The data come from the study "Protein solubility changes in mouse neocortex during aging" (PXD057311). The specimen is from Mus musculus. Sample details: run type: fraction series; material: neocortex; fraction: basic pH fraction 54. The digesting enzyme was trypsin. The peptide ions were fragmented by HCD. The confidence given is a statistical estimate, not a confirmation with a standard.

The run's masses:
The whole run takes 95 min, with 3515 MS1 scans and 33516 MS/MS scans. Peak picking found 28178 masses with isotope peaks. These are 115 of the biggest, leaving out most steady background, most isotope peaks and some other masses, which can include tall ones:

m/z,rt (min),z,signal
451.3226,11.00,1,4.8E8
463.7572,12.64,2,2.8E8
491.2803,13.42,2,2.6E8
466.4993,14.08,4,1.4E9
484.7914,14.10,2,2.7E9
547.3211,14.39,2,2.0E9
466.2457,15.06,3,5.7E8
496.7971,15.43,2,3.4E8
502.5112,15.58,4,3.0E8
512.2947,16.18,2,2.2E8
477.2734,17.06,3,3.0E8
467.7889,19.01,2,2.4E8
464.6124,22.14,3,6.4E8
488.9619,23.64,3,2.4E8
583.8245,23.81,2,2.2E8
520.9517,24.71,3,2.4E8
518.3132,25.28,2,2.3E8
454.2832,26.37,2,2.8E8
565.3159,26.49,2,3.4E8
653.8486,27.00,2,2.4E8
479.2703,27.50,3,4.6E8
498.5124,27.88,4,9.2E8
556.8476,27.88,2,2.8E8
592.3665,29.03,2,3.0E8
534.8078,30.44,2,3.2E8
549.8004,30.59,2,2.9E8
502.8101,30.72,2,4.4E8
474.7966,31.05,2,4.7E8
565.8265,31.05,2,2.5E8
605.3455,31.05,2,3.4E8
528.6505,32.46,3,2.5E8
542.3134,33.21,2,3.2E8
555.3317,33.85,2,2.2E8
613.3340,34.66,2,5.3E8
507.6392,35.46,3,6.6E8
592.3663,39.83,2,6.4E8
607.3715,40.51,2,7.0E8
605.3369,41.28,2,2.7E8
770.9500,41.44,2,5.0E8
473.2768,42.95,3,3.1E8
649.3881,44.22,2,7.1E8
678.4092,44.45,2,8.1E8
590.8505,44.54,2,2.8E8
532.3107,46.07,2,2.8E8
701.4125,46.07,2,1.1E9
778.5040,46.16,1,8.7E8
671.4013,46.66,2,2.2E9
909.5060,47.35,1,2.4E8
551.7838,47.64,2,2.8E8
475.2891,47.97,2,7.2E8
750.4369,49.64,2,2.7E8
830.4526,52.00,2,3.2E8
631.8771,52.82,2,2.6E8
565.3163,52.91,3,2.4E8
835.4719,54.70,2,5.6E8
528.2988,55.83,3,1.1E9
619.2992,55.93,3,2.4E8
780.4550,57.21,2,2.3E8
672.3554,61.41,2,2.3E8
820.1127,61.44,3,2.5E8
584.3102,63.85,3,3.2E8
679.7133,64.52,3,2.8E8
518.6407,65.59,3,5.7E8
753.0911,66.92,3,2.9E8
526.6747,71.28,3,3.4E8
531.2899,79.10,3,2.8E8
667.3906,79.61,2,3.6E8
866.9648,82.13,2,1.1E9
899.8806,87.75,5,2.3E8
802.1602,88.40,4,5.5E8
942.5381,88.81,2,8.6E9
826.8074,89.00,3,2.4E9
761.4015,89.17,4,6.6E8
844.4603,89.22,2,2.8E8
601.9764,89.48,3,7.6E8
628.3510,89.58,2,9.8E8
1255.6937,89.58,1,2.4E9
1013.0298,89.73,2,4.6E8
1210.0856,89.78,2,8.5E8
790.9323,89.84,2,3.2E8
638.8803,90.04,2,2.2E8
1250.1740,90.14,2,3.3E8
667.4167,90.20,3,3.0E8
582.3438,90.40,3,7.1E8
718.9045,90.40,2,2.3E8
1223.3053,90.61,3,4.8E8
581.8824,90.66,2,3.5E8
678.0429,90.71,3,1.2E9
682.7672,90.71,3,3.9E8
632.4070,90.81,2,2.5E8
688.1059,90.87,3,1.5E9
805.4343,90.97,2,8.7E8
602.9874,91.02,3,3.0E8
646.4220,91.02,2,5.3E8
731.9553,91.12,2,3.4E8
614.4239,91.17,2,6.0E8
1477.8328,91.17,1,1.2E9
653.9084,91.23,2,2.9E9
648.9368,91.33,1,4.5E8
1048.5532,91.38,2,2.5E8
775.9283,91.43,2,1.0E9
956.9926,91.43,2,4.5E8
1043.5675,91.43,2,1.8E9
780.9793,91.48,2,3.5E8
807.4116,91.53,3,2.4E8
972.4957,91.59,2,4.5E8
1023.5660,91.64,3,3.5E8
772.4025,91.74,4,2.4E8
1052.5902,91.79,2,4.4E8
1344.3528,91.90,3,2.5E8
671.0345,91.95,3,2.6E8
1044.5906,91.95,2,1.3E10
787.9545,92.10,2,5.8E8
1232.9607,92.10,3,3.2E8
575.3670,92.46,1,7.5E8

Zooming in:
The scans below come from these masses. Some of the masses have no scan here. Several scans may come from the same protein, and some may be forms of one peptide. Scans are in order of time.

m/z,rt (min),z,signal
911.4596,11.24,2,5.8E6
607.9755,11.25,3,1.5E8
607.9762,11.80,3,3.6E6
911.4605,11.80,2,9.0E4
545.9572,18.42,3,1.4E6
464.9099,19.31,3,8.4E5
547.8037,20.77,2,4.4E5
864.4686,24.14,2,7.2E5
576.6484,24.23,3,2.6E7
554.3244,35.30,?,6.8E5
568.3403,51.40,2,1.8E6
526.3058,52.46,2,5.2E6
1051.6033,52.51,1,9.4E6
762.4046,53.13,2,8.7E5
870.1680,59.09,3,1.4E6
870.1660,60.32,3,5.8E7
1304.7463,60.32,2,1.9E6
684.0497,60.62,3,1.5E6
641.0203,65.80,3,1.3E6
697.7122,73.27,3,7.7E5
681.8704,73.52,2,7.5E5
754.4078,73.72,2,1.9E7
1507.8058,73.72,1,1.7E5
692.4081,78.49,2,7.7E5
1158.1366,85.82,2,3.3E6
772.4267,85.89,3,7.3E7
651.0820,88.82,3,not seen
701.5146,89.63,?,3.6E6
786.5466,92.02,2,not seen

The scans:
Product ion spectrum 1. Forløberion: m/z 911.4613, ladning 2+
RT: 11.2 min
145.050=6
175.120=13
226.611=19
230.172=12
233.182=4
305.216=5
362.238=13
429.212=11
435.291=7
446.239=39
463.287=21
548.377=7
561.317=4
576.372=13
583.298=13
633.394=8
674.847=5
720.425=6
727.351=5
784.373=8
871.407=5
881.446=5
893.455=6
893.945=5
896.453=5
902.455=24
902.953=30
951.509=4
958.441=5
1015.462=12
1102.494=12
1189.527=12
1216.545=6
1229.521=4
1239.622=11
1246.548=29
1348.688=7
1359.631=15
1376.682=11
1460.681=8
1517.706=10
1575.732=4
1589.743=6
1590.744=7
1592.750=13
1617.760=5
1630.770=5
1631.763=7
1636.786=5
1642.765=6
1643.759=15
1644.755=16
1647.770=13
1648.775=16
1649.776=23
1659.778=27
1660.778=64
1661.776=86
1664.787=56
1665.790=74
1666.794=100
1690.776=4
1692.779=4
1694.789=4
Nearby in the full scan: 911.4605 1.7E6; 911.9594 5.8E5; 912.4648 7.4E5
Possible sequences:
* (tmtpro)-GTLGSSGSSGGSHPSSR [almost certain, 99%]
Source protein: Abl interactor 2 (Abi2, A0A087WRS3)
Peaks accounted for: 175.120 = y1, 446.239 = y4, 583.298 = y5, 727.351 = y7, 784.373 = y8, 871.407 = y9, 958.441 = y10, 1015.462 = y11, 1102.494 = y12, 1189.527 = y13, 1246.548 = y14, 1359.631 = y15, 1460.681 = y16, 362.238 = b1, 463.287 = b2, 576.372 = b3, 633.394 = b4, 720.425 = b5, 951.509 = b8, 1239.622 = b12, 1376.682 = b13, 429.212 = y4-NH3, 1229.521 = y14-NH3, 435.291 = a2, 548.377 = a3, 1348.688 = a13, 902.455 = parent-H2O++, 902.953 = parent-NH3++, 305.216 = intact tag

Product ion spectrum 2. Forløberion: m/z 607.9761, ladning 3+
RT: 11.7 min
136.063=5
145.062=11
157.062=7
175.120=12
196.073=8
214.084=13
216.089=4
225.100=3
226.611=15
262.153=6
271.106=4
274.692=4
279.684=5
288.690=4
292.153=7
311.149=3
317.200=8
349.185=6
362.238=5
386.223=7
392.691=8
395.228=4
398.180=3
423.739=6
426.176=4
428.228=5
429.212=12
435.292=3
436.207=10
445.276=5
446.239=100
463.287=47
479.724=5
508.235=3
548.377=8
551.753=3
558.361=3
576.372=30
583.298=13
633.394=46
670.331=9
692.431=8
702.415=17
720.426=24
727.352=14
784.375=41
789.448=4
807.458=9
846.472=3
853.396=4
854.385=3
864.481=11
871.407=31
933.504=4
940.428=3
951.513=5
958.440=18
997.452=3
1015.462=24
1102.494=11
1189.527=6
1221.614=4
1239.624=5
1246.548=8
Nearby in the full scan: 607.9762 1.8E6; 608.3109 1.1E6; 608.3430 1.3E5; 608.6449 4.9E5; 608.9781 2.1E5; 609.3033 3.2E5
The same neutral mass as scan 1, at another charge. Shared peaks include that scan's y7, y8, y9, y10, y11, y12, y13 and y14.
Possible sequences:
* (tmtpro)-GTLGSSGSSGGSHPSSR [almost certain, 99%]
Source protein: Abl interactor 2 (Abi2, A0A087WRS3)
Peaks accounted for: 175.120 = y1, 262.153 = y2, 349.185 = y3, 446.239 = y4, 583.298 = y5, 292.153 = y5++, 670.331 = y6, 727.352 = y7, 784.375 = y8, 392.691 = y8++, 871.407 = y9, 436.207 = y9++, 958.440 = y10, 479.724 = y10++, 1015.462 = y11, 508.235 = y11++, 1102.494 = y12, 551.753 = y12++, 1189.527 = y13, 1246.548 = y14, 362.238 = b1, 463.287 = b2, 576.372 = b3, 633.394 = b4, 720.426 = b5, 807.458 = b6, 864.481 = b7, 951.513 = b8, 1239.624 = b12, 428.228 = y4-H2O, 429.212 = y4-NH3, 853.396 = y9-H2O, 854.385 = y9-NH3, 940.428 = y10-H2O, 997.452 = y11-H2O, 445.276 = b2-H2O, 558.361 = b3-H2O, 702.415 = b5-H2O, 789.448 = b6-H2O, 846.472 = b7-H2O, 933.504 = b8-H2O, 1221.614 = b12-H2O, 435.292 = a2, 548.377 = a3, 692.431 = a5, 145.062 = int(GS), 225.100 = int(SH)

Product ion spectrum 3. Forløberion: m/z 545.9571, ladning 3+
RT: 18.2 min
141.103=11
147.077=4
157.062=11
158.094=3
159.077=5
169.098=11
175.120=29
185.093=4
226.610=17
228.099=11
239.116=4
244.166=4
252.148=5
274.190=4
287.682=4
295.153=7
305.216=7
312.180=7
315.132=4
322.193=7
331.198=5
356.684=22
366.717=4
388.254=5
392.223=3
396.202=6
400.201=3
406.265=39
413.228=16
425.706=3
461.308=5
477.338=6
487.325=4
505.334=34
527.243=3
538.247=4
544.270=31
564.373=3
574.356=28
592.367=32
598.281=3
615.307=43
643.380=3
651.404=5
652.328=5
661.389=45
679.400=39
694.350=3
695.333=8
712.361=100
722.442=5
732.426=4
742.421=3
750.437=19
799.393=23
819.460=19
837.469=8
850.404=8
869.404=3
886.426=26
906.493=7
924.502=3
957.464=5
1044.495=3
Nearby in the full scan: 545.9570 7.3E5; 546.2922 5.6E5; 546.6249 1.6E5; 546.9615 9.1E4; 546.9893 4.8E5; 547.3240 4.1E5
Possible sequences:
* (tmtpro)-TVSSASSPAMTHR [almost certain, 99%]
Source protein: Anion exchange protein (Slc4a4, A7E1Z5)
Peaks accounted for: 175.120 = y1, 312.180 = y2, 413.228 = y3, 544.270 = y4, 615.307 = y5, 712.361 = y6, 356.684 = y6++, 799.393 = y7, 400.201 = y7++, 886.426 = y8, 957.464 = y9, 1044.495 = y10, 406.265 = b1, 505.334 = b2, 592.367 = b3, 679.400 = b4, 750.437 = b5, 837.469 = b6, 924.502 = b7, 158.094 = y1-NH3, 295.153 = y2-NH3, 396.202 = y3-NH3, 527.243 = y4-NH3, 598.281 = y5-NH3, 694.350 = y6-H2O, 695.333 = y6-NH3, 869.404 = y8-NH3, 487.325 = b2-H2O, 574.356 = b3-H2O, 661.389 = b4-H2O, 732.426 = b5-H2O, 819.460 = b6-H2O, 906.493 = b7-H2O, 477.338 = a2, 564.373 = a3, 651.404 = a4, 722.442 = a5, 141.103 = int(PA-CO), 159.077 = int(SA), 169.098 = int(PA), 185.093 = int(SP), 239.116 = int(TH), 538.247 = int(PAMTH), 305.216 = intact tag

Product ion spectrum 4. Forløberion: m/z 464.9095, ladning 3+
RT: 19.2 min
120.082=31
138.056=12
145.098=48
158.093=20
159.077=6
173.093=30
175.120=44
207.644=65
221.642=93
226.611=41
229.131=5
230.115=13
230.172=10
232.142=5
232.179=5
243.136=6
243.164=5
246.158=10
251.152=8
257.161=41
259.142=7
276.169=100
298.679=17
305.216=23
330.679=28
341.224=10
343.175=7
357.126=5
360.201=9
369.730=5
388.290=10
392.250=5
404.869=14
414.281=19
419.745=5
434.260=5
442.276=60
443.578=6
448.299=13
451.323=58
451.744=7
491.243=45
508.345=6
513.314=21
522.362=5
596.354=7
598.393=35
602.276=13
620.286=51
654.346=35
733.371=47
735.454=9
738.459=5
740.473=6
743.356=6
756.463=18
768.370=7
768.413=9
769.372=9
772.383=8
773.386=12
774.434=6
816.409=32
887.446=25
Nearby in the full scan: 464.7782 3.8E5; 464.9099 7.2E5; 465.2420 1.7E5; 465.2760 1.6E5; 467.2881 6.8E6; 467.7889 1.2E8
Possible sequences:
* (tmtpro)-HAM(ox)LEMNAR [almost certain, 99%]
Source protein: Citron Rho-interacting kinase (Cit, P49025)
Peaks accounted for: 175.120 = y1, 246.158 = y2, 360.201 = y3, 491.243 = y4, 620.286 = y5, 733.371 = y6, 442.276 = b1, 221.642 = b1++, 513.314 = b2, 257.161 = b2++, 330.679 = b3++, 451.744 = b5++, 158.093 = y1-NH3, 229.131 = y2-NH3, 343.175 = y3-NH3, 602.276 = y5-H2O, 816.409 = y7-CH4SO, 887.446 = y8-CH4SO, 596.354 = b3-CH4SO, 414.281 = a1, 443.578 = parent-CH4SO+++, 305.216 = intact tag

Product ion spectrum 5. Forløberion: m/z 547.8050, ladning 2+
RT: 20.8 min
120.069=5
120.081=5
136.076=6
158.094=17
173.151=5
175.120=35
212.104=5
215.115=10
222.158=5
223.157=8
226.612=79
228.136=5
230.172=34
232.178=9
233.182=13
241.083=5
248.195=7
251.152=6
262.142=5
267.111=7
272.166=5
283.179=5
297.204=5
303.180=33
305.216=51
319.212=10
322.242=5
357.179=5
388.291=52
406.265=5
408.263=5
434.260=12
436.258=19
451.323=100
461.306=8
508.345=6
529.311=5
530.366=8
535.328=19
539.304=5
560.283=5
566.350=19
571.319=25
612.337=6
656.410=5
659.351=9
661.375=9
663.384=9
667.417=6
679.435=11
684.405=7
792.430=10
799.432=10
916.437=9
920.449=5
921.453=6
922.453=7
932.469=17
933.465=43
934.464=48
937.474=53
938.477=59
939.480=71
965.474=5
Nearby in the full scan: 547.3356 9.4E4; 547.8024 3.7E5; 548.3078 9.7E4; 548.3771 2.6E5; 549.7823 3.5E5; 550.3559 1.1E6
Possible sequences:
* (tmtpro)-MVQEAGR [almost certain, 98%]
Source protein: Aprataxin (Aptx, Q7TQC5)
Peaks accounted for: 175.120 = y1, 303.180 = y3, 560.283 = y5, 659.351 = y6, 436.258 = b1, 535.328 = b2, 663.384 = b3, 792.430 = b4, 158.094 = y1-NH3, 215.115 = y2-NH3, 408.263 = a1, 305.216 = intact tag

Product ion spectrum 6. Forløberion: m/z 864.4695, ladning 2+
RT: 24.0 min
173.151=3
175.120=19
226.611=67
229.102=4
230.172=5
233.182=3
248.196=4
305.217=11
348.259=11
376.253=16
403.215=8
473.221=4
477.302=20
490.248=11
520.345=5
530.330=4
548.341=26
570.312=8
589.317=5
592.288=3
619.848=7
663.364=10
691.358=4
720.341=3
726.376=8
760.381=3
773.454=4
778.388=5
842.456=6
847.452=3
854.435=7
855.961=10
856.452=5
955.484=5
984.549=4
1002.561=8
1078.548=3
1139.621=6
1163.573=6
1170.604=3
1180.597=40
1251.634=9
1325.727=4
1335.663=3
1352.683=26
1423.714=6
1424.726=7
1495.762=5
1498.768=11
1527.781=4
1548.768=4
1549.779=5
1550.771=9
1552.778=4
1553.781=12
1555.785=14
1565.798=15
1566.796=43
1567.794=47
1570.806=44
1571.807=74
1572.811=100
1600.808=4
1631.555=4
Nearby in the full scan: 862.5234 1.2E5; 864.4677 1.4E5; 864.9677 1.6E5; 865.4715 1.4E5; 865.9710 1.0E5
Possible sequences:
* (tmtpro)-ATAPQTQHVSPMR [almost certain, 99%]
Source protein: Elongation factor 1-delta (Eef1d, P57776)
Peaks accounted for: 175.120 = y1, 403.215 = y3, 490.248 = y4, 589.317 = y5, 726.376 = y6, 854.435 = y7, 955.484 = y8, 1180.597 = y10, 1251.634 = y11, 1352.683 = y12, 376.253 = b1, 477.302 = b2, 548.341 = b3, 773.454 = b5, 1002.561 = b7, 1139.621 = b8, 570.312 = b8++, 619.848 = b9++, 1325.727 = b10, 663.364 = b10++, 473.221 = y4-NH3, 1163.573 = y10-NH3, 1335.663 = y12-NH3, 530.330 = b3-H2O, 984.549 = b7-H2O, 348.259 = a1, 520.345 = a3, 855.961 = parent-NH3++, 592.288 = int(PQTQH), 691.358 = int(PQTQHV), 305.217 = intact tag

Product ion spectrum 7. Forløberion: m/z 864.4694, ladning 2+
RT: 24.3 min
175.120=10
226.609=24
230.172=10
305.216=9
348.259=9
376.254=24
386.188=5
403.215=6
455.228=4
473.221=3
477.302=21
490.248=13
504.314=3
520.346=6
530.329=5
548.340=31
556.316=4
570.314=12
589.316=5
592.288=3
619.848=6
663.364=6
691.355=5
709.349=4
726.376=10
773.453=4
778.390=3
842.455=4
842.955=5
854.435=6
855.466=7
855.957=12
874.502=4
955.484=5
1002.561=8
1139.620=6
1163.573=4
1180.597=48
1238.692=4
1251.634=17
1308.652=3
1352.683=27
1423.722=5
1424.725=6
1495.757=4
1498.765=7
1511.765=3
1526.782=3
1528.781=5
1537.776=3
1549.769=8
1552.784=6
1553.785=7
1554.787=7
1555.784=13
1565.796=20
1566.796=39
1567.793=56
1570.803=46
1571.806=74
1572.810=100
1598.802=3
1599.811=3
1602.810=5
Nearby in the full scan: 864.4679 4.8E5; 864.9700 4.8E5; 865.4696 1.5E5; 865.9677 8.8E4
Same precursor as scan 6 and at about the same time. Shared peaks include that scan's y4, y5, y6, y7, y8, y10, y11 and y12.
Possible sequences:
* (tmtpro)-ATAPQTQHVSPMR [almost certain, 99%]
Source protein: Elongation factor 1-delta (Eef1d, P57776)
Peaks accounted for: 175.120 = y1, 403.215 = y3, 490.248 = y4, 589.316 = y5, 726.376 = y6, 854.435 = y7, 955.484 = y8, 1180.597 = y10, 1251.634 = y11, 1352.683 = y12, 376.254 = b1, 477.302 = b2, 548.340 = b3, 773.453 = b5, 874.502 = b6, 1002.561 = b7, 1139.620 = b8, 570.314 = b8++, 1238.692 = b9, 619.848 = b9++, 663.364 = b10++, 386.188 = y3-NH3, 473.221 = y4-NH3, 709.349 = y6-NH3, 1163.573 = y10-NH3, 530.329 = b3-H2O, 348.259 = a1, 520.346 = a3, 855.466 = parent-H2O++, 855.957 = parent-NH3++, 455.228 = int(PQTQ), 592.288 = int(PQTQH), 691.355 = int(PQTQHV), 305.216 = intact tag

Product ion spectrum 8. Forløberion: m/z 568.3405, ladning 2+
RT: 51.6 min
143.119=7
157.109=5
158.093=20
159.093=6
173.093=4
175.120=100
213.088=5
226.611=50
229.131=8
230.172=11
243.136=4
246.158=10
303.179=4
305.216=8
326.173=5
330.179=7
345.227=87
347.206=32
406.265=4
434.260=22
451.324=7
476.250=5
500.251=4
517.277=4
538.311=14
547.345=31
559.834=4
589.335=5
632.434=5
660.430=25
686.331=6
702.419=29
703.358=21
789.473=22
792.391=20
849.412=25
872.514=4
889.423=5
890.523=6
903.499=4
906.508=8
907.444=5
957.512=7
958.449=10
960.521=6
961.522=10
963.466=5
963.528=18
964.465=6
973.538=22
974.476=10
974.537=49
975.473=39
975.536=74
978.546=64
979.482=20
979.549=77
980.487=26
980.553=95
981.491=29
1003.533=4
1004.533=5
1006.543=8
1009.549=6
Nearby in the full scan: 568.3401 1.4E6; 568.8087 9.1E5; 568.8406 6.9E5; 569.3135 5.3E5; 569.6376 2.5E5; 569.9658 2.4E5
Possible sequences:
* (tmtpro)-ELLETAR [almost certain, 99%]
Source protein: Maestro heat-like repeat-containing protein family member 1 (Mroh1, E0CZ22) (or a close relative)
Peaks accounted for: 175.120 = y1, 246.158 = y2, 347.206 = y3, 476.250 = y4, 589.335 = y5, 702.419 = y6, 434.260 = b1, 547.345 = b2, 660.430 = b3, 789.473 = b4, 890.523 = b5, 157.109 = y1-H2O, 158.093 = y1-NH3, 229.131 = y2-NH3, 330.179 = y3-NH3, 872.514 = b5-H2O, 406.265 = a1, 632.434 = a3, 305.216 = intact tag

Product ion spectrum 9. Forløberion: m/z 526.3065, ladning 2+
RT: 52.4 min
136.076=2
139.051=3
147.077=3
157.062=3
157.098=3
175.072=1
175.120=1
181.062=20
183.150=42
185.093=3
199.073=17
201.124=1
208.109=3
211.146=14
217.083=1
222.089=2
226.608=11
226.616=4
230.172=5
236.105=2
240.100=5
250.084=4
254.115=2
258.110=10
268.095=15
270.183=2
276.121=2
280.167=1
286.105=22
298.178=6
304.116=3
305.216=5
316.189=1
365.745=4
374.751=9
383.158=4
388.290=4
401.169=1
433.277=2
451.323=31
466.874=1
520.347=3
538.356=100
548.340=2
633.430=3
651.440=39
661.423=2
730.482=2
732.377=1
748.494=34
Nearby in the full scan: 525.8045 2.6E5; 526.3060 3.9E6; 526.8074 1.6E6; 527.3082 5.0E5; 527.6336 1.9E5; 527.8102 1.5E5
Possible sequences:
* (ac)-SSSPLSK(tmtpro) [almost certain, 99%]
Source protein: Ubiquitin-like modifier-activating enzyme 1 (Uba1, Q02053)
Peaks accounted for: 451.323 = y1, 538.356 = y2, 651.440 = y3, 748.494 = y4, 374.751 = y4++, 217.083 = b2, 304.116 = b3, 401.169 = b4, 520.347 = y2-H2O, 633.430 = y3-H2O, 730.482 = y4-H2O, 365.745 = y4-H2O++, 199.073 = b2-H2O, 286.105 = b3-H2O, 383.158 = b4-H2O, 276.121 = a3, 147.077 = int(SS-CO), 157.062 = int(SS-H2O), 157.098 = int(SP-CO), 175.072 = int(SS), 183.150 = int(PL-CO), 185.093 = int(SP), 201.124 = int(LS), 211.146 = int(PL), 280.167 = int(SPL-H2O), 298.178 = int(SPL), 305.216 = intact tag

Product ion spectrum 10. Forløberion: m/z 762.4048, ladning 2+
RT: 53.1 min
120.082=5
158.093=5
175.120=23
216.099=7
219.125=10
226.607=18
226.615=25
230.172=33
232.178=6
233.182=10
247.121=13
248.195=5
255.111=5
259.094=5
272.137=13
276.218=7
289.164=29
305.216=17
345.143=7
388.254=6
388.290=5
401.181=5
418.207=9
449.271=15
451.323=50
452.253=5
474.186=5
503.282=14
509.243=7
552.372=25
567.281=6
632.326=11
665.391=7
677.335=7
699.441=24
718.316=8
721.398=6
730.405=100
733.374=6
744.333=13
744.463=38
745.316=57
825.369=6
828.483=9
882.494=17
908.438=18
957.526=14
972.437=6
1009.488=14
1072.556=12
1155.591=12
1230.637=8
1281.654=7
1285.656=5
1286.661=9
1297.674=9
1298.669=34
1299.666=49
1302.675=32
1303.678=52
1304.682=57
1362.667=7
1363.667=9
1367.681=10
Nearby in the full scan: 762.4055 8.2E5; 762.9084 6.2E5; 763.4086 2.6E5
Possible sequences:
* (tmtpro)-M(ox)DEEFTK(tmtpro) [almost certain, 99%]
Source protein: Eukaryotic translation initiation factor 3 subunit C (Eif3c, Q8R1B4)
Peaks accounted for: 451.323 = y1, 552.372 = y2, 699.441 = y3, 828.483 = y4, 957.526 = y5, 1072.556 = y6, 452.253 = b1, 567.281 = b2, 825.369 = b4, 972.437 = b5, 503.282 = b2-CH4SO, 632.326 = b3-CH4SO, 908.438 = b5-CH4SO, 1009.488 = b6-CH4SO, 730.405 = parent-CH4SO++, 120.082 = F immonium, 305.216 = intact tag

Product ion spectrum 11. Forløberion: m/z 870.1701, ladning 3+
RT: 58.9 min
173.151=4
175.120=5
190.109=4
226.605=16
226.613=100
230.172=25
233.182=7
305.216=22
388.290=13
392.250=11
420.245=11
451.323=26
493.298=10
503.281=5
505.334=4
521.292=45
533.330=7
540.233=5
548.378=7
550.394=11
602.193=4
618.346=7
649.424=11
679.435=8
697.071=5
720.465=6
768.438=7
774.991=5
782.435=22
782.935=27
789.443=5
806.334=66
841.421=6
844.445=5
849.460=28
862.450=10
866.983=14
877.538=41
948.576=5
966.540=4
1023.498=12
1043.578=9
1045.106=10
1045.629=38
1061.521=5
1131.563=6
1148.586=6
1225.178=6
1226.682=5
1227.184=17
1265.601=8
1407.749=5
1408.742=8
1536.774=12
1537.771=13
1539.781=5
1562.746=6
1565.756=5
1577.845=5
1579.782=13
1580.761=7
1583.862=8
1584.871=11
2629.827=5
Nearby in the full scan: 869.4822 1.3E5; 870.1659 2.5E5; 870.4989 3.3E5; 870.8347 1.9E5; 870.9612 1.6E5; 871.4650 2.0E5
Possible sequences:
* (tmtpro)-SEPPESEAK(tmtpro)PAPTEVK(tmtpro) [almost certain, 99%]
Source protein: Neural cell adhesion molecule 1 (Ncam1, P13595)
Peaks accounted for: 451.323 = y1, 550.394 = y2, 679.435 = y3, 877.538 = y5, 948.576 = y6, 1045.629 = y7, 774.991 = y9++, 392.250 = b1, 521.292 = b2, 618.346 = b3, 844.445 = b5, 1131.563 = b8, 782.435 = b9++, 503.281 = b2-H2O, 493.298 = a2, 540.233 = int(PPESE), 305.216 = intact tag, 782.935 = b9++ isotope

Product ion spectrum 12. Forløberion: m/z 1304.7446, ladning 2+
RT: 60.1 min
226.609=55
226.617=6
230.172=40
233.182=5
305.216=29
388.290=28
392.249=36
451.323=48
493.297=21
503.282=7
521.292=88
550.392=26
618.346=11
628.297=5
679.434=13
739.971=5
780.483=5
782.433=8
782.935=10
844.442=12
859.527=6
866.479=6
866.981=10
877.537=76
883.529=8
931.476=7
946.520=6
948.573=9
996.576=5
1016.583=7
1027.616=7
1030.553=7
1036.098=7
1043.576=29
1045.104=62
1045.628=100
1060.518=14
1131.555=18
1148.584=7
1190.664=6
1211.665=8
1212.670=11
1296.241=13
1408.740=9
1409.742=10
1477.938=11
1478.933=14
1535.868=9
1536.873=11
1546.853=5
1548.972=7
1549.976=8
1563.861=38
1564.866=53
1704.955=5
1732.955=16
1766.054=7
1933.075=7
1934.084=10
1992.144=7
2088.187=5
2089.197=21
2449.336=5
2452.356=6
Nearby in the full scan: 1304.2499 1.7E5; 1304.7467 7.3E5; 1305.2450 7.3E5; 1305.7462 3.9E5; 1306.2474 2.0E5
The same neutral mass as scan 11, at another charge. Shared peaks include that scan's b8, b9++, y1, y2, y3, y5, y6 and y7.
Possible sequences:
* (tmtpro)-SEPPESEAK(tmtpro)PAPTEVK(tmtpro) [almost certain, 99%]
Source protein: Neural cell adhesion molecule 1 (Ncam1, P13595)
Peaks accounted for: 451.323 = y1, 550.392 = y2, 679.434 = y3, 780.483 = y4, 877.537 = y5, 948.573 = y6, 1045.628 = y7, 1477.938 = y8, 1548.972 = y9, 2088.187 = y14, 392.249 = b1, 521.292 = b2, 618.346 = b3, 844.442 = b5, 931.476 = b6, 1060.518 = b7, 1131.555 = b8, 1563.861 = b9, 782.433 = b9++, 866.479 = b11++, 859.527 = y5-H2O, 1027.616 = y7-H2O, 1036.098 = y14-NH3++, 503.282 = b2-H2O, 493.297 = a2, 1535.868 = a9, 1296.241 = parent-NH3++, 946.520 = int(PESEAK(tmtpro)), 305.216 = intact tag, 782.935 = b9++ isotope, 866.981 = b11++ isotope, 1478.933 = y8 isotope, 1536.873 = a9 isotope, 1549.976 = y9 isotope, 1564.866 = b9 isotope

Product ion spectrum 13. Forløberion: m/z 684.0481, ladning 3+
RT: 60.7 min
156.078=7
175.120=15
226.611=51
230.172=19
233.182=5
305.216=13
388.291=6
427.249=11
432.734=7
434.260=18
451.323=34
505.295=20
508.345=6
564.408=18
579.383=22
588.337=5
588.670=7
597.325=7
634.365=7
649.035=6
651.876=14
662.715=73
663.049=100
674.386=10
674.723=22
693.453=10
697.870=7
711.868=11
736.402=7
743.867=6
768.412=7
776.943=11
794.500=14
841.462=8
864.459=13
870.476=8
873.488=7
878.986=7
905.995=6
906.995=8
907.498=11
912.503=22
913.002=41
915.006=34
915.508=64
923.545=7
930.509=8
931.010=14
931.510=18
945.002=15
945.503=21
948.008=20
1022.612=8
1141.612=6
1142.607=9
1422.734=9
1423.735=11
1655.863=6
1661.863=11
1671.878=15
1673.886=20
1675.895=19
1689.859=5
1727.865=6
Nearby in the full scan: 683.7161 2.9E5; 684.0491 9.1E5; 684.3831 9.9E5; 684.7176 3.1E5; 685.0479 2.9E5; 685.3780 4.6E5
Possible sequences:
* (tmtpro)-EYRQM(ox)VETELK(tmtpro) [highly likely, 90%]
Source protein: 14-3-3 protein epsilon (Ywhae, P62259)
Peaks accounted for: 451.323 = y1, 564.408 = y2, 693.453 = y3, 794.500 = y4, 923.545 = y5, 1022.612 = y6, 434.260 = b1, 597.325 = b2, 743.867 = b9++, 736.402 = b3-NH3, 864.459 = b4-NH3, 432.734 = b4-NH3++, 1422.734 = b9-CH4SO, 662.715 = parent-CH4SO+++, 305.216 = intact tag, 663.049 = parent-CH4SO+++ isotope, 1423.735 = b9-CH4SO isotope

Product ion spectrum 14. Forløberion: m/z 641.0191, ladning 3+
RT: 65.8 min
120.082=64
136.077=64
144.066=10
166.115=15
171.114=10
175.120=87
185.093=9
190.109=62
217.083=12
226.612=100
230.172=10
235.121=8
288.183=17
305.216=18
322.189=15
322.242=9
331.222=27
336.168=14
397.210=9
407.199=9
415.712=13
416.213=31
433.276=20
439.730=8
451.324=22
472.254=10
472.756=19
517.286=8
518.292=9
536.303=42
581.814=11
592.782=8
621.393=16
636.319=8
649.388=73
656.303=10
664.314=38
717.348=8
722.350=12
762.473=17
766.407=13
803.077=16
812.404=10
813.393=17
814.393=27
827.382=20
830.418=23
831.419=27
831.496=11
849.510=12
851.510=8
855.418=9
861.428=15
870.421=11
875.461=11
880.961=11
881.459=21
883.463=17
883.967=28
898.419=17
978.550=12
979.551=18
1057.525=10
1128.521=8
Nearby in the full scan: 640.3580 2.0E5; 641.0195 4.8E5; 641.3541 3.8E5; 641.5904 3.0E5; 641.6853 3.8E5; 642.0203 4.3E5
Possible sequences:
* (tmtpro)-SSGLISELPSEEGRR [almost certain, 99%]
Source protein: F-actin-uncapping protein LRRC16A (Carmil1, Q6EDY6)
Peaks accounted for: 175.120 = y1, 331.222 = y2, 166.115 = y2++, 517.286 = y4, 830.418 = y7, 415.712 = y7++, 472.254 = y8++, 536.303 = b3, 649.388 = b4, 762.473 = b5, 849.510 = b6, 978.550 = b7, 812.404 = y7-H2O, 813.393 = y7-NH3, 407.199 = y7-NH3++, 518.292 = b3-H2O, 831.496 = b6-H2O, 621.393 = a4, 656.303 = int(PSEEGR), 305.216 = intact tag

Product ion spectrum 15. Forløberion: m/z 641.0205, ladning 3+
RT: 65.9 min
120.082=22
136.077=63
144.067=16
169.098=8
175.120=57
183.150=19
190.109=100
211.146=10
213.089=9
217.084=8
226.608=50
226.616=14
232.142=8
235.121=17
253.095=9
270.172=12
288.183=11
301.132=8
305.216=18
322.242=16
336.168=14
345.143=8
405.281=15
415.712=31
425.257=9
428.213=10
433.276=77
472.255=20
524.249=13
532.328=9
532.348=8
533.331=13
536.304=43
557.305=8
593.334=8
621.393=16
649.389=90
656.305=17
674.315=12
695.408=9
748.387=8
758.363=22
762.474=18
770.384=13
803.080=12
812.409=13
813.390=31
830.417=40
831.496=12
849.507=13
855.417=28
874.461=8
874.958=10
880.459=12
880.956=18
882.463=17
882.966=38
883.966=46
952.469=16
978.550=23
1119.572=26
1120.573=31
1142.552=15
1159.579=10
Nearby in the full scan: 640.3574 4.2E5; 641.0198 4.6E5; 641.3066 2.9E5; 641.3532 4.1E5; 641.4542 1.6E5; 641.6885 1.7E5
Same precursor as scan 14 and at about the same time. Shared peaks include that scan's b4, b5, b6, b7, y1, y7, y7++ and y8++.
Possible sequences:
* (tmtpro)-SSGLISELPSEEGRR [almost certain, 99%]
Source protein: F-actin-uncapping protein LRRC16A (Carmil1, Q6EDY6)
Peaks accounted for: 175.120 = y1, 830.417 = y7, 415.712 = y7++, 472.255 = y8++, 1159.579 = y10, 536.304 = b3, 649.389 = b4, 762.474 = b5, 849.507 = b6, 978.550 = b7, 812.409 = y7-H2O, 813.390 = y7-NH3, 1142.552 = y10-NH3, 831.496 = b6-H2O, 621.393 = a4, 656.305 = int(PSEEGR), 305.216 = intact tag

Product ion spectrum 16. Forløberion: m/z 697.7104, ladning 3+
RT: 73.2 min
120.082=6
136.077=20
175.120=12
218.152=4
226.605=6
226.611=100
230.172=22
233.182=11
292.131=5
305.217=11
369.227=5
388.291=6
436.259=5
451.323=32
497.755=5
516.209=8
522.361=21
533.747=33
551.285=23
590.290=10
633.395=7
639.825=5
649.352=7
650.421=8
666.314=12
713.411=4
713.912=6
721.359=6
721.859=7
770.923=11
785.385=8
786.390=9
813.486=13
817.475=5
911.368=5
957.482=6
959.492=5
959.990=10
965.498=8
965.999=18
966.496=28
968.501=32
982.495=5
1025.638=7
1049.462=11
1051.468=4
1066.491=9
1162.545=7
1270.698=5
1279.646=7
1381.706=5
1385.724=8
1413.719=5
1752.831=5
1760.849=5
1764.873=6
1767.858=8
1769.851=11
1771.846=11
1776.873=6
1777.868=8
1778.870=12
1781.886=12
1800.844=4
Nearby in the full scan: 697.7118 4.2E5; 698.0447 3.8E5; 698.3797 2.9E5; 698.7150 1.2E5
Possible sequences:
* (tmtpro)-MDDREDLVYQAK(tmtpro) [almost certain, 99%]
Source protein: 14-3-3 protein epsilon (Ywhae, P62259)
Peaks accounted for: 451.323 = y1, 522.361 = y2, 650.421 = y3, 813.486 = y4, 1025.638 = y6, 713.411 = y9++, 770.923 = y10++, 436.259 = b1, 551.285 = b2, 666.314 = b3, 1066.491 = b6, 533.747 = b6++, 590.290 = b7++, 639.825 = b8++, 721.359 = b9++, 785.385 = b10++, 633.395 = y3-NH3, 1049.462 = b6-NH3, 1162.545 = b7-NH3, 516.209 = int(DDRE), 136.077 = Y immonium, 305.217 = intact tag, 713.912 = y9++ isotope, 721.859 = b9++ isotope

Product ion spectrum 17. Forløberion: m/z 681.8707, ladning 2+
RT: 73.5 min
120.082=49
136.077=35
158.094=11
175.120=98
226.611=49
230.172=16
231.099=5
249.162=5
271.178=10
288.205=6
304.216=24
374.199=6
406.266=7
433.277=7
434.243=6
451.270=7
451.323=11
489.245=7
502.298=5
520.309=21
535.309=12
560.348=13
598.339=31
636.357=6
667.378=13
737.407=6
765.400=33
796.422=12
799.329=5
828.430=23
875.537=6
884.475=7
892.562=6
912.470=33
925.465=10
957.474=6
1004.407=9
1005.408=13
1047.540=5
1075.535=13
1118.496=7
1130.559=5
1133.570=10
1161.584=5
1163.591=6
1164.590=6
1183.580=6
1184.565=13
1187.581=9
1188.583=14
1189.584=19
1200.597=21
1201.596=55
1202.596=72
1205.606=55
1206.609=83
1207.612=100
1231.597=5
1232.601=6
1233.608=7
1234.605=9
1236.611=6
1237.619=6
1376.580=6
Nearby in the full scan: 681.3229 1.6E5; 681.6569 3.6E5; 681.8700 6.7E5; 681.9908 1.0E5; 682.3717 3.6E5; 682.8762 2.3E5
Possible sequences:
* (tmtpro)-TETEFYLR [almost certain, 99%]
Source protein: Beta-mannosidase (Manba, Q8K2I4)
Peaks accounted for: 175.120 = y1, 288.205 = y2, 451.270 = y3, 598.339 = y4, 828.430 = y6, 957.474 = y7, 406.266 = b1, 535.309 = b2, 636.357 = b3, 765.400 = b4, 912.470 = b5, 1075.535 = b6, 158.094 = y1-NH3, 271.178 = y2-NH3, 434.243 = y3-NH3, 737.407 = a4, 884.475 = a5, 1047.540 = a6, 120.082 = F immonium, 136.077 = Y immonium

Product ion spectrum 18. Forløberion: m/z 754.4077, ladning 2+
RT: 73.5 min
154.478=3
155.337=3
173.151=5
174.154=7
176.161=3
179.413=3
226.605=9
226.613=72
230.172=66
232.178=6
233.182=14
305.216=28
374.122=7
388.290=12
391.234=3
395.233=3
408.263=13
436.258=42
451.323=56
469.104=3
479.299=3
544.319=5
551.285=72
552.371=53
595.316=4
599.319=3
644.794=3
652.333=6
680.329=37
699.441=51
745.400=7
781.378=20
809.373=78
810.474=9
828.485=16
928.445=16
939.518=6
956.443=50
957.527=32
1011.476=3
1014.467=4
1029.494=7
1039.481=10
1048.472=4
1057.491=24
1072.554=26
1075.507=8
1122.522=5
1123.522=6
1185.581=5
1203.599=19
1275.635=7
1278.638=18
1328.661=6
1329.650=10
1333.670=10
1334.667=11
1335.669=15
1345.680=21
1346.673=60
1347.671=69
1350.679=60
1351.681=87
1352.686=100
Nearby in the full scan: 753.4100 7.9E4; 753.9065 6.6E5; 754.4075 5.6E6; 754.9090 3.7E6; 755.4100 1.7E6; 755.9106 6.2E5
Against scan 10, the neutral mass is about 15.99 Da lighter. The peaks in common include scan 10's y1, y2, y3, y4, y5 and y6. Shifted by that mass: scan 10's b1 to 436.258, b2 to 551.285, b4 to 809.373, b5 to 956.443.
Possible sequences:
* (tmtpro)-MDEEFTK(tmtpro) [almost certain, 99%]
Source protein: Eukaryotic translation initiation factor 3 subunit C (Eif3c, Q8R1B4)
Peaks accounted for: 451.323 = y1, 552.371 = y2, 699.441 = y3, 828.485 = y4, 957.527 = y5, 1072.554 = y6, 436.258 = b1, 551.285 = b2, 680.329 = b3, 809.373 = b4, 956.443 = b5, 1057.491 = b6, 810.474 = y4-H2O, 939.518 = y5-H2O, 1039.481 = b6-H2O, 408.263 = a1, 652.333 = a3, 781.378 = a4, 928.445 = a5, 1029.494 = a6, 745.400 = parent-H2O++, 374.122 = int(DEE), 305.216 = intact tag

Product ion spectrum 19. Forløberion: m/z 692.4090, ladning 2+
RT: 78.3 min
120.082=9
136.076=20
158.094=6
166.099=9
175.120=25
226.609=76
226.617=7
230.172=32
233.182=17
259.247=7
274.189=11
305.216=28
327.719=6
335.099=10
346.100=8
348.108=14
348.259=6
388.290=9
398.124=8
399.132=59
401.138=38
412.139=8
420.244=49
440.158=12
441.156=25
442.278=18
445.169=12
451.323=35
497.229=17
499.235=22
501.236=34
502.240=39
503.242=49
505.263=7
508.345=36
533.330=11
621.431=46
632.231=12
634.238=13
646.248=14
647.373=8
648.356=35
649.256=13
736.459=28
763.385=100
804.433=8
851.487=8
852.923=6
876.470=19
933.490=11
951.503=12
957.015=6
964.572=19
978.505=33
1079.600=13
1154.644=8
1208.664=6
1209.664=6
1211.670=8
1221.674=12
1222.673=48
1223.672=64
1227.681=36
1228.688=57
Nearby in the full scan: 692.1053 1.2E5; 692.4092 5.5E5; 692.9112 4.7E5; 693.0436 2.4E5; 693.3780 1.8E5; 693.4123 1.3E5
Possible sequences:
* (tmtpro)-DLDDLGK(tmtpro) [almost certain, 99%]
Source protein: Protein unc-13 homolog C (Unc13c, Q8K0T7)
Peaks accounted for: 451.323 = y1, 508.345 = y2, 621.431 = y3, 736.459 = y4, 851.487 = y5, 964.572 = y6, 420.244 = b1, 533.330 = b2, 648.356 = b3, 763.385 = b4, 876.470 = b5, 933.490 = b6, 305.216 = intact tag

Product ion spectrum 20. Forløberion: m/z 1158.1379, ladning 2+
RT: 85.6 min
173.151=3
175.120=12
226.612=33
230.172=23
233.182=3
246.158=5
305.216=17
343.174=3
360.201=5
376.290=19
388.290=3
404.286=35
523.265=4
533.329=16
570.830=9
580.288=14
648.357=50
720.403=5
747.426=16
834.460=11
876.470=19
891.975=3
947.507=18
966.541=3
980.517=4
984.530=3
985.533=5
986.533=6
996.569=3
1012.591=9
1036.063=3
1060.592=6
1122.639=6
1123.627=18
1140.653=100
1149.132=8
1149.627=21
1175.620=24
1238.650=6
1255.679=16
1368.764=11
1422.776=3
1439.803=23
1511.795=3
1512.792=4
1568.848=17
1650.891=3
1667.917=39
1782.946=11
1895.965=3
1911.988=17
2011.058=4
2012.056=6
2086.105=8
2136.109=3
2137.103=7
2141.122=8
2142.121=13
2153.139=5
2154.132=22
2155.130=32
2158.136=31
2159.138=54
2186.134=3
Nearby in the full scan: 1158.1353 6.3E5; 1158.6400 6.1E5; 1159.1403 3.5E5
Possible sequences:
* (tmtpro)-VEDVEALDQK(tmtpro)GYNAR [almost certain, 99%]
Source protein: Glycogen phosphorylase, brain form (Pygb, Q8CI94)
Peaks accounted for: 175.120 = y1, 246.158 = y2, 360.201 = y3, 523.265 = y4, 580.288 = y5, 1012.591 = y6, 1140.653 = y7, 570.830 = y7++, 1255.679 = y8, 1368.764 = y9, 1439.803 = y10, 720.403 = y10++, 1568.848 = y11, 1667.917 = y12, 834.460 = y12++, 1782.946 = y13, 891.975 = y13++, 1911.988 = y14, 404.286 = b1, 533.329 = b2, 648.357 = b3, 747.426 = b4, 876.470 = b5, 947.507 = b6, 1060.592 = b7, 1175.620 = b8, 343.174 = y3-NH3, 1123.627 = y7-NH3, 1238.650 = y8-NH3, 1422.776 = y10-NH3, 1650.891 = y12-NH3, 376.290 = a1, 1149.132 = parent-H2O++, 1149.627 = parent-NH3++, 305.216 = intact tag

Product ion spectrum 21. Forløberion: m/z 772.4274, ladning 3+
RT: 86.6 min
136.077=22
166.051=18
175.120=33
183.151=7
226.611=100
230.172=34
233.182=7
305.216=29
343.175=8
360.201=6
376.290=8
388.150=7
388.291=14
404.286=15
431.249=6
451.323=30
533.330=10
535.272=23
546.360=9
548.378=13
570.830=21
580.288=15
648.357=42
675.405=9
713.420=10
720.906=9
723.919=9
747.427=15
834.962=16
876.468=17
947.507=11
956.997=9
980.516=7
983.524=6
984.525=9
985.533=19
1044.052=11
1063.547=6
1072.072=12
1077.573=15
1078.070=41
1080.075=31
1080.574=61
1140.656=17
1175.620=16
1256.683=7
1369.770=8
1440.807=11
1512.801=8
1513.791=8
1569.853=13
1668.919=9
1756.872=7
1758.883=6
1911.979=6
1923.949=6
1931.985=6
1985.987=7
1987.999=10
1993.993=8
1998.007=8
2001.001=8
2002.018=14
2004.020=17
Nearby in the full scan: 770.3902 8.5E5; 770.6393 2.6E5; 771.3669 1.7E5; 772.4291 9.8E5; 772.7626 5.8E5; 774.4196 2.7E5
Same neutral mass as scan 20, in a different charge state. Recurring here: that scan's b6, b8, y1, y3, y5, y7, y7++ and y14.
Possible sequences:
* (tmtpro)-VEDVEALDQK(tmtpro)GYNAR [almost certain, 99%]
Source protein: Glycogen phosphorylase, brain form (Pygb, Q8CI94)
Peaks accounted for: 175.120 = y1, 360.201 = y3, 580.288 = y5, 1140.656 = y7, 570.830 = y7++, 1911.979 = y14, 404.286 = b1, 533.330 = b2, 648.357 = b3, 747.427 = b4, 876.468 = b5, 947.507 = b6, 1175.620 = b8, 343.175 = y3-NH3, 376.290 = a1, 136.077 = Y immonium, 305.216 = intact tag

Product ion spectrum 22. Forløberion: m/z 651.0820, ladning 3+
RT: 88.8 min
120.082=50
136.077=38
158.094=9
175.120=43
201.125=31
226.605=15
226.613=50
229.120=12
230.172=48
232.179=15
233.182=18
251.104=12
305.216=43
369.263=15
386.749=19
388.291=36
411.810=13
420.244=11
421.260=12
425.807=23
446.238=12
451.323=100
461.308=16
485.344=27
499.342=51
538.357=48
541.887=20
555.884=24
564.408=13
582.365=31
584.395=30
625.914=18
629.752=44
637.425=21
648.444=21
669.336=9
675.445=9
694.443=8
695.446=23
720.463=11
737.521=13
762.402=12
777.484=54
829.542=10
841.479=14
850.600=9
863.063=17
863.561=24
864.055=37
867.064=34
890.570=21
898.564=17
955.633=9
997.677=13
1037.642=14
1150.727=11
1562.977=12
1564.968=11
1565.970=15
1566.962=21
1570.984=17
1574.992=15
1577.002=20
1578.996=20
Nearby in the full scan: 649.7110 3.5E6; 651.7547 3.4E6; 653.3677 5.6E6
Possible sequences:
* (tmtpro)-K(tmtpro)LFIGM(ox)VSK(tmtpro) [almost certain, 99%]
Source protein: CUGBP Elav-like family member 2 (Celf2, Q9Z0H4)
Peaks accounted for: 451.323 = y1, 538.357 = y2, 637.425 = y3, 841.479 = y5, 737.521 = b1, 369.263 = b1++, 850.600 = b2, 425.807 = b2++, 997.677 = b3, 499.342 = b3++, 555.884 = b4++, 584.395 = b5++, 720.463 = y4-CH4SO, 777.484 = y5-CH4SO, 890.570 = y6-CH4SO, 1037.642 = y7-CH4SO, 1150.727 = y8-CH4SO, 629.752 = parent-CH4SO+++, 120.082 = F immonium, 305.216 = intact tag

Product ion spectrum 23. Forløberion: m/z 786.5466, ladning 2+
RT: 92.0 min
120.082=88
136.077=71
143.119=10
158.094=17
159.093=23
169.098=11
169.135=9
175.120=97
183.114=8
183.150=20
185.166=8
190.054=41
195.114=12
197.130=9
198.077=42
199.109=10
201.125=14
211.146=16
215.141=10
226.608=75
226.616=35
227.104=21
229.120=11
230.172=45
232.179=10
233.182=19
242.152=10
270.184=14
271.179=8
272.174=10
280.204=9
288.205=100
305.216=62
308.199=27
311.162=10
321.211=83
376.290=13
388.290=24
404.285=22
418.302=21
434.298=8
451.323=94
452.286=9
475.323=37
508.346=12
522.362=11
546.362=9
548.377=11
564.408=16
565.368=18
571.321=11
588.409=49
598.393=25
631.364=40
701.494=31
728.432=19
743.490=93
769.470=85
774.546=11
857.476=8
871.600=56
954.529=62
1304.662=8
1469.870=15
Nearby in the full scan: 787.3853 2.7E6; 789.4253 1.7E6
Possible sequences:
* (tmtpro)-VALLPPILK(tmtpro) [almost certain, 99%]
Source protein: F-actin-uncapping protein LRRC16A (Carmil1, Q6EDY6)
Peaks accounted for: 451.323 = y1, 564.408 = y2, 774.546 = y4, 871.600 = y5, 404.285 = b1, 475.323 = b2, 588.409 = b3, 701.494 = b4, 434.298 = y1-NH3, 376.290 = a1, 305.216 = intact tag

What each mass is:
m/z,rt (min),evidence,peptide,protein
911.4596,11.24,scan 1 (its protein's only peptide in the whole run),(tmtpro)-GTLGSSGSSGGSHPSSR,Abi2 (rests on one peptide)
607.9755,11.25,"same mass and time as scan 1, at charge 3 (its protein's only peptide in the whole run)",(tmtpro)-GTLGSSGSSGGSHPSSR,Abi2 (rests on one peptide)
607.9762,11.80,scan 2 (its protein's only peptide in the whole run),(tmtpro)-GTLGSSGSSGGSHPSSR,Abi2 (rests on one peptide)
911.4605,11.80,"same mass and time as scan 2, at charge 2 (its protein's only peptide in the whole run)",(tmtpro)-GTLGSSGSSGGSHPSSR,Abi2 (rests on one peptide)
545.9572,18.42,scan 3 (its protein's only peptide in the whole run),(tmtpro)-TVSSASSPAMTHR,Slc4a4 (rests on one peptide)
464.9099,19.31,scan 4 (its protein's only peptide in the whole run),(tmtpro)-HAM(ox)LEMNAR,Cit (rests on one peptide)
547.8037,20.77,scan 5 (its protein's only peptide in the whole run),(tmtpro)-MVQEAGR,Aptx (rests on one peptide)
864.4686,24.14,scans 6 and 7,(tmtpro)-ATAPQTQHVSPMR,Eef1d
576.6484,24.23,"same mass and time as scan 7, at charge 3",(tmtpro)-ATAPQTQHVSPMR,Eef1d
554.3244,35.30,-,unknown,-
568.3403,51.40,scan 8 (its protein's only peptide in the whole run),(tmtpro)-ELLETAR,Mroh1 (or a close relative) (rests on one peptide)
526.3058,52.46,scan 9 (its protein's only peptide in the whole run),(ac)-SSSPLSK(tmtpro),Uba1 (rests on one peptide)
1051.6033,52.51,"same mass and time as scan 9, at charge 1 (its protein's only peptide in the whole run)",(ac)-SSSPLSK(tmtpro),Uba1 (rests on one peptide)
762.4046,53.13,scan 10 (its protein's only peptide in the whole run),(tmtpro)-M(ox)DEEFTK(tmtpro),Eif3c (rests on one peptide)
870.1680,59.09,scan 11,(tmtpro)-SEPPESEAK(tmtpro)PAPTEVK(tmtpro),Ncam1
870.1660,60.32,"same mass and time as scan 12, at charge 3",(tmtpro)-SEPPESEAK(tmtpro)PAPTEVK(tmtpro),Ncam1
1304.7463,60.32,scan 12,(tmtpro)-SEPPESEAK(tmtpro)PAPTEVK(tmtpro),Ncam1
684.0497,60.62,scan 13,(tmtpro)-EYRQM(ox)VETELK(tmtpro),Ywhae
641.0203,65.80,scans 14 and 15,(tmtpro)-SSGLISELPSEEGRR,Carmil1
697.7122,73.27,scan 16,(tmtpro)-MDDREDLVYQAK(tmtpro),Ywhae
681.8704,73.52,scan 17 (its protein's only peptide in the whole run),(tmtpro)-TETEFYLR,Manba (rests on one peptide)
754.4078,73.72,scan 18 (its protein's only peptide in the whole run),(tmtpro)-MDEEFTK(tmtpro),Eif3c (rests on one peptide)
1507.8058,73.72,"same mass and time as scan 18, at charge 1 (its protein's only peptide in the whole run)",(tmtpro)-MDEEFTK(tmtpro),Eif3c (rests on one peptide)
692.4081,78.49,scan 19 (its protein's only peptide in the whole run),(tmtpro)-DLDDLGK(tmtpro),Unc13c (rests on one peptide)
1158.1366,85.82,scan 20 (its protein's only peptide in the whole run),(tmtpro)-VEDVEALDQK(tmtpro)GYNAR,Pygb (rests on one peptide)
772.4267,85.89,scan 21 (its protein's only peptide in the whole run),(tmtpro)-VEDVEALDQK(tmtpro)GYNAR,Pygb (rests on one peptide)
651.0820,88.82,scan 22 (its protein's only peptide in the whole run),(tmtpro)-K(tmtpro)LFIGM(ox)VSK(tmtpro),Celf2 (rests on one peptide)
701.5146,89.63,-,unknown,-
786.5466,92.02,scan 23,(tmtpro)-VALLPPILK(tmtpro),Carmil1

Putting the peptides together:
- Scans 13 and 16: 2 peptides of 14-3-3 protein epsilon (Ywhae, P62259). These scans cover residues 1-12 and 84-94 of its 255 residues.
- Scans 14, 15 and 23: 2 peptides of F-actin-uncapping protein LRRC16A (Carmil1, Q6EDY6). These scans cover residues 971-985 and 1298-1306 of its 1374 residues.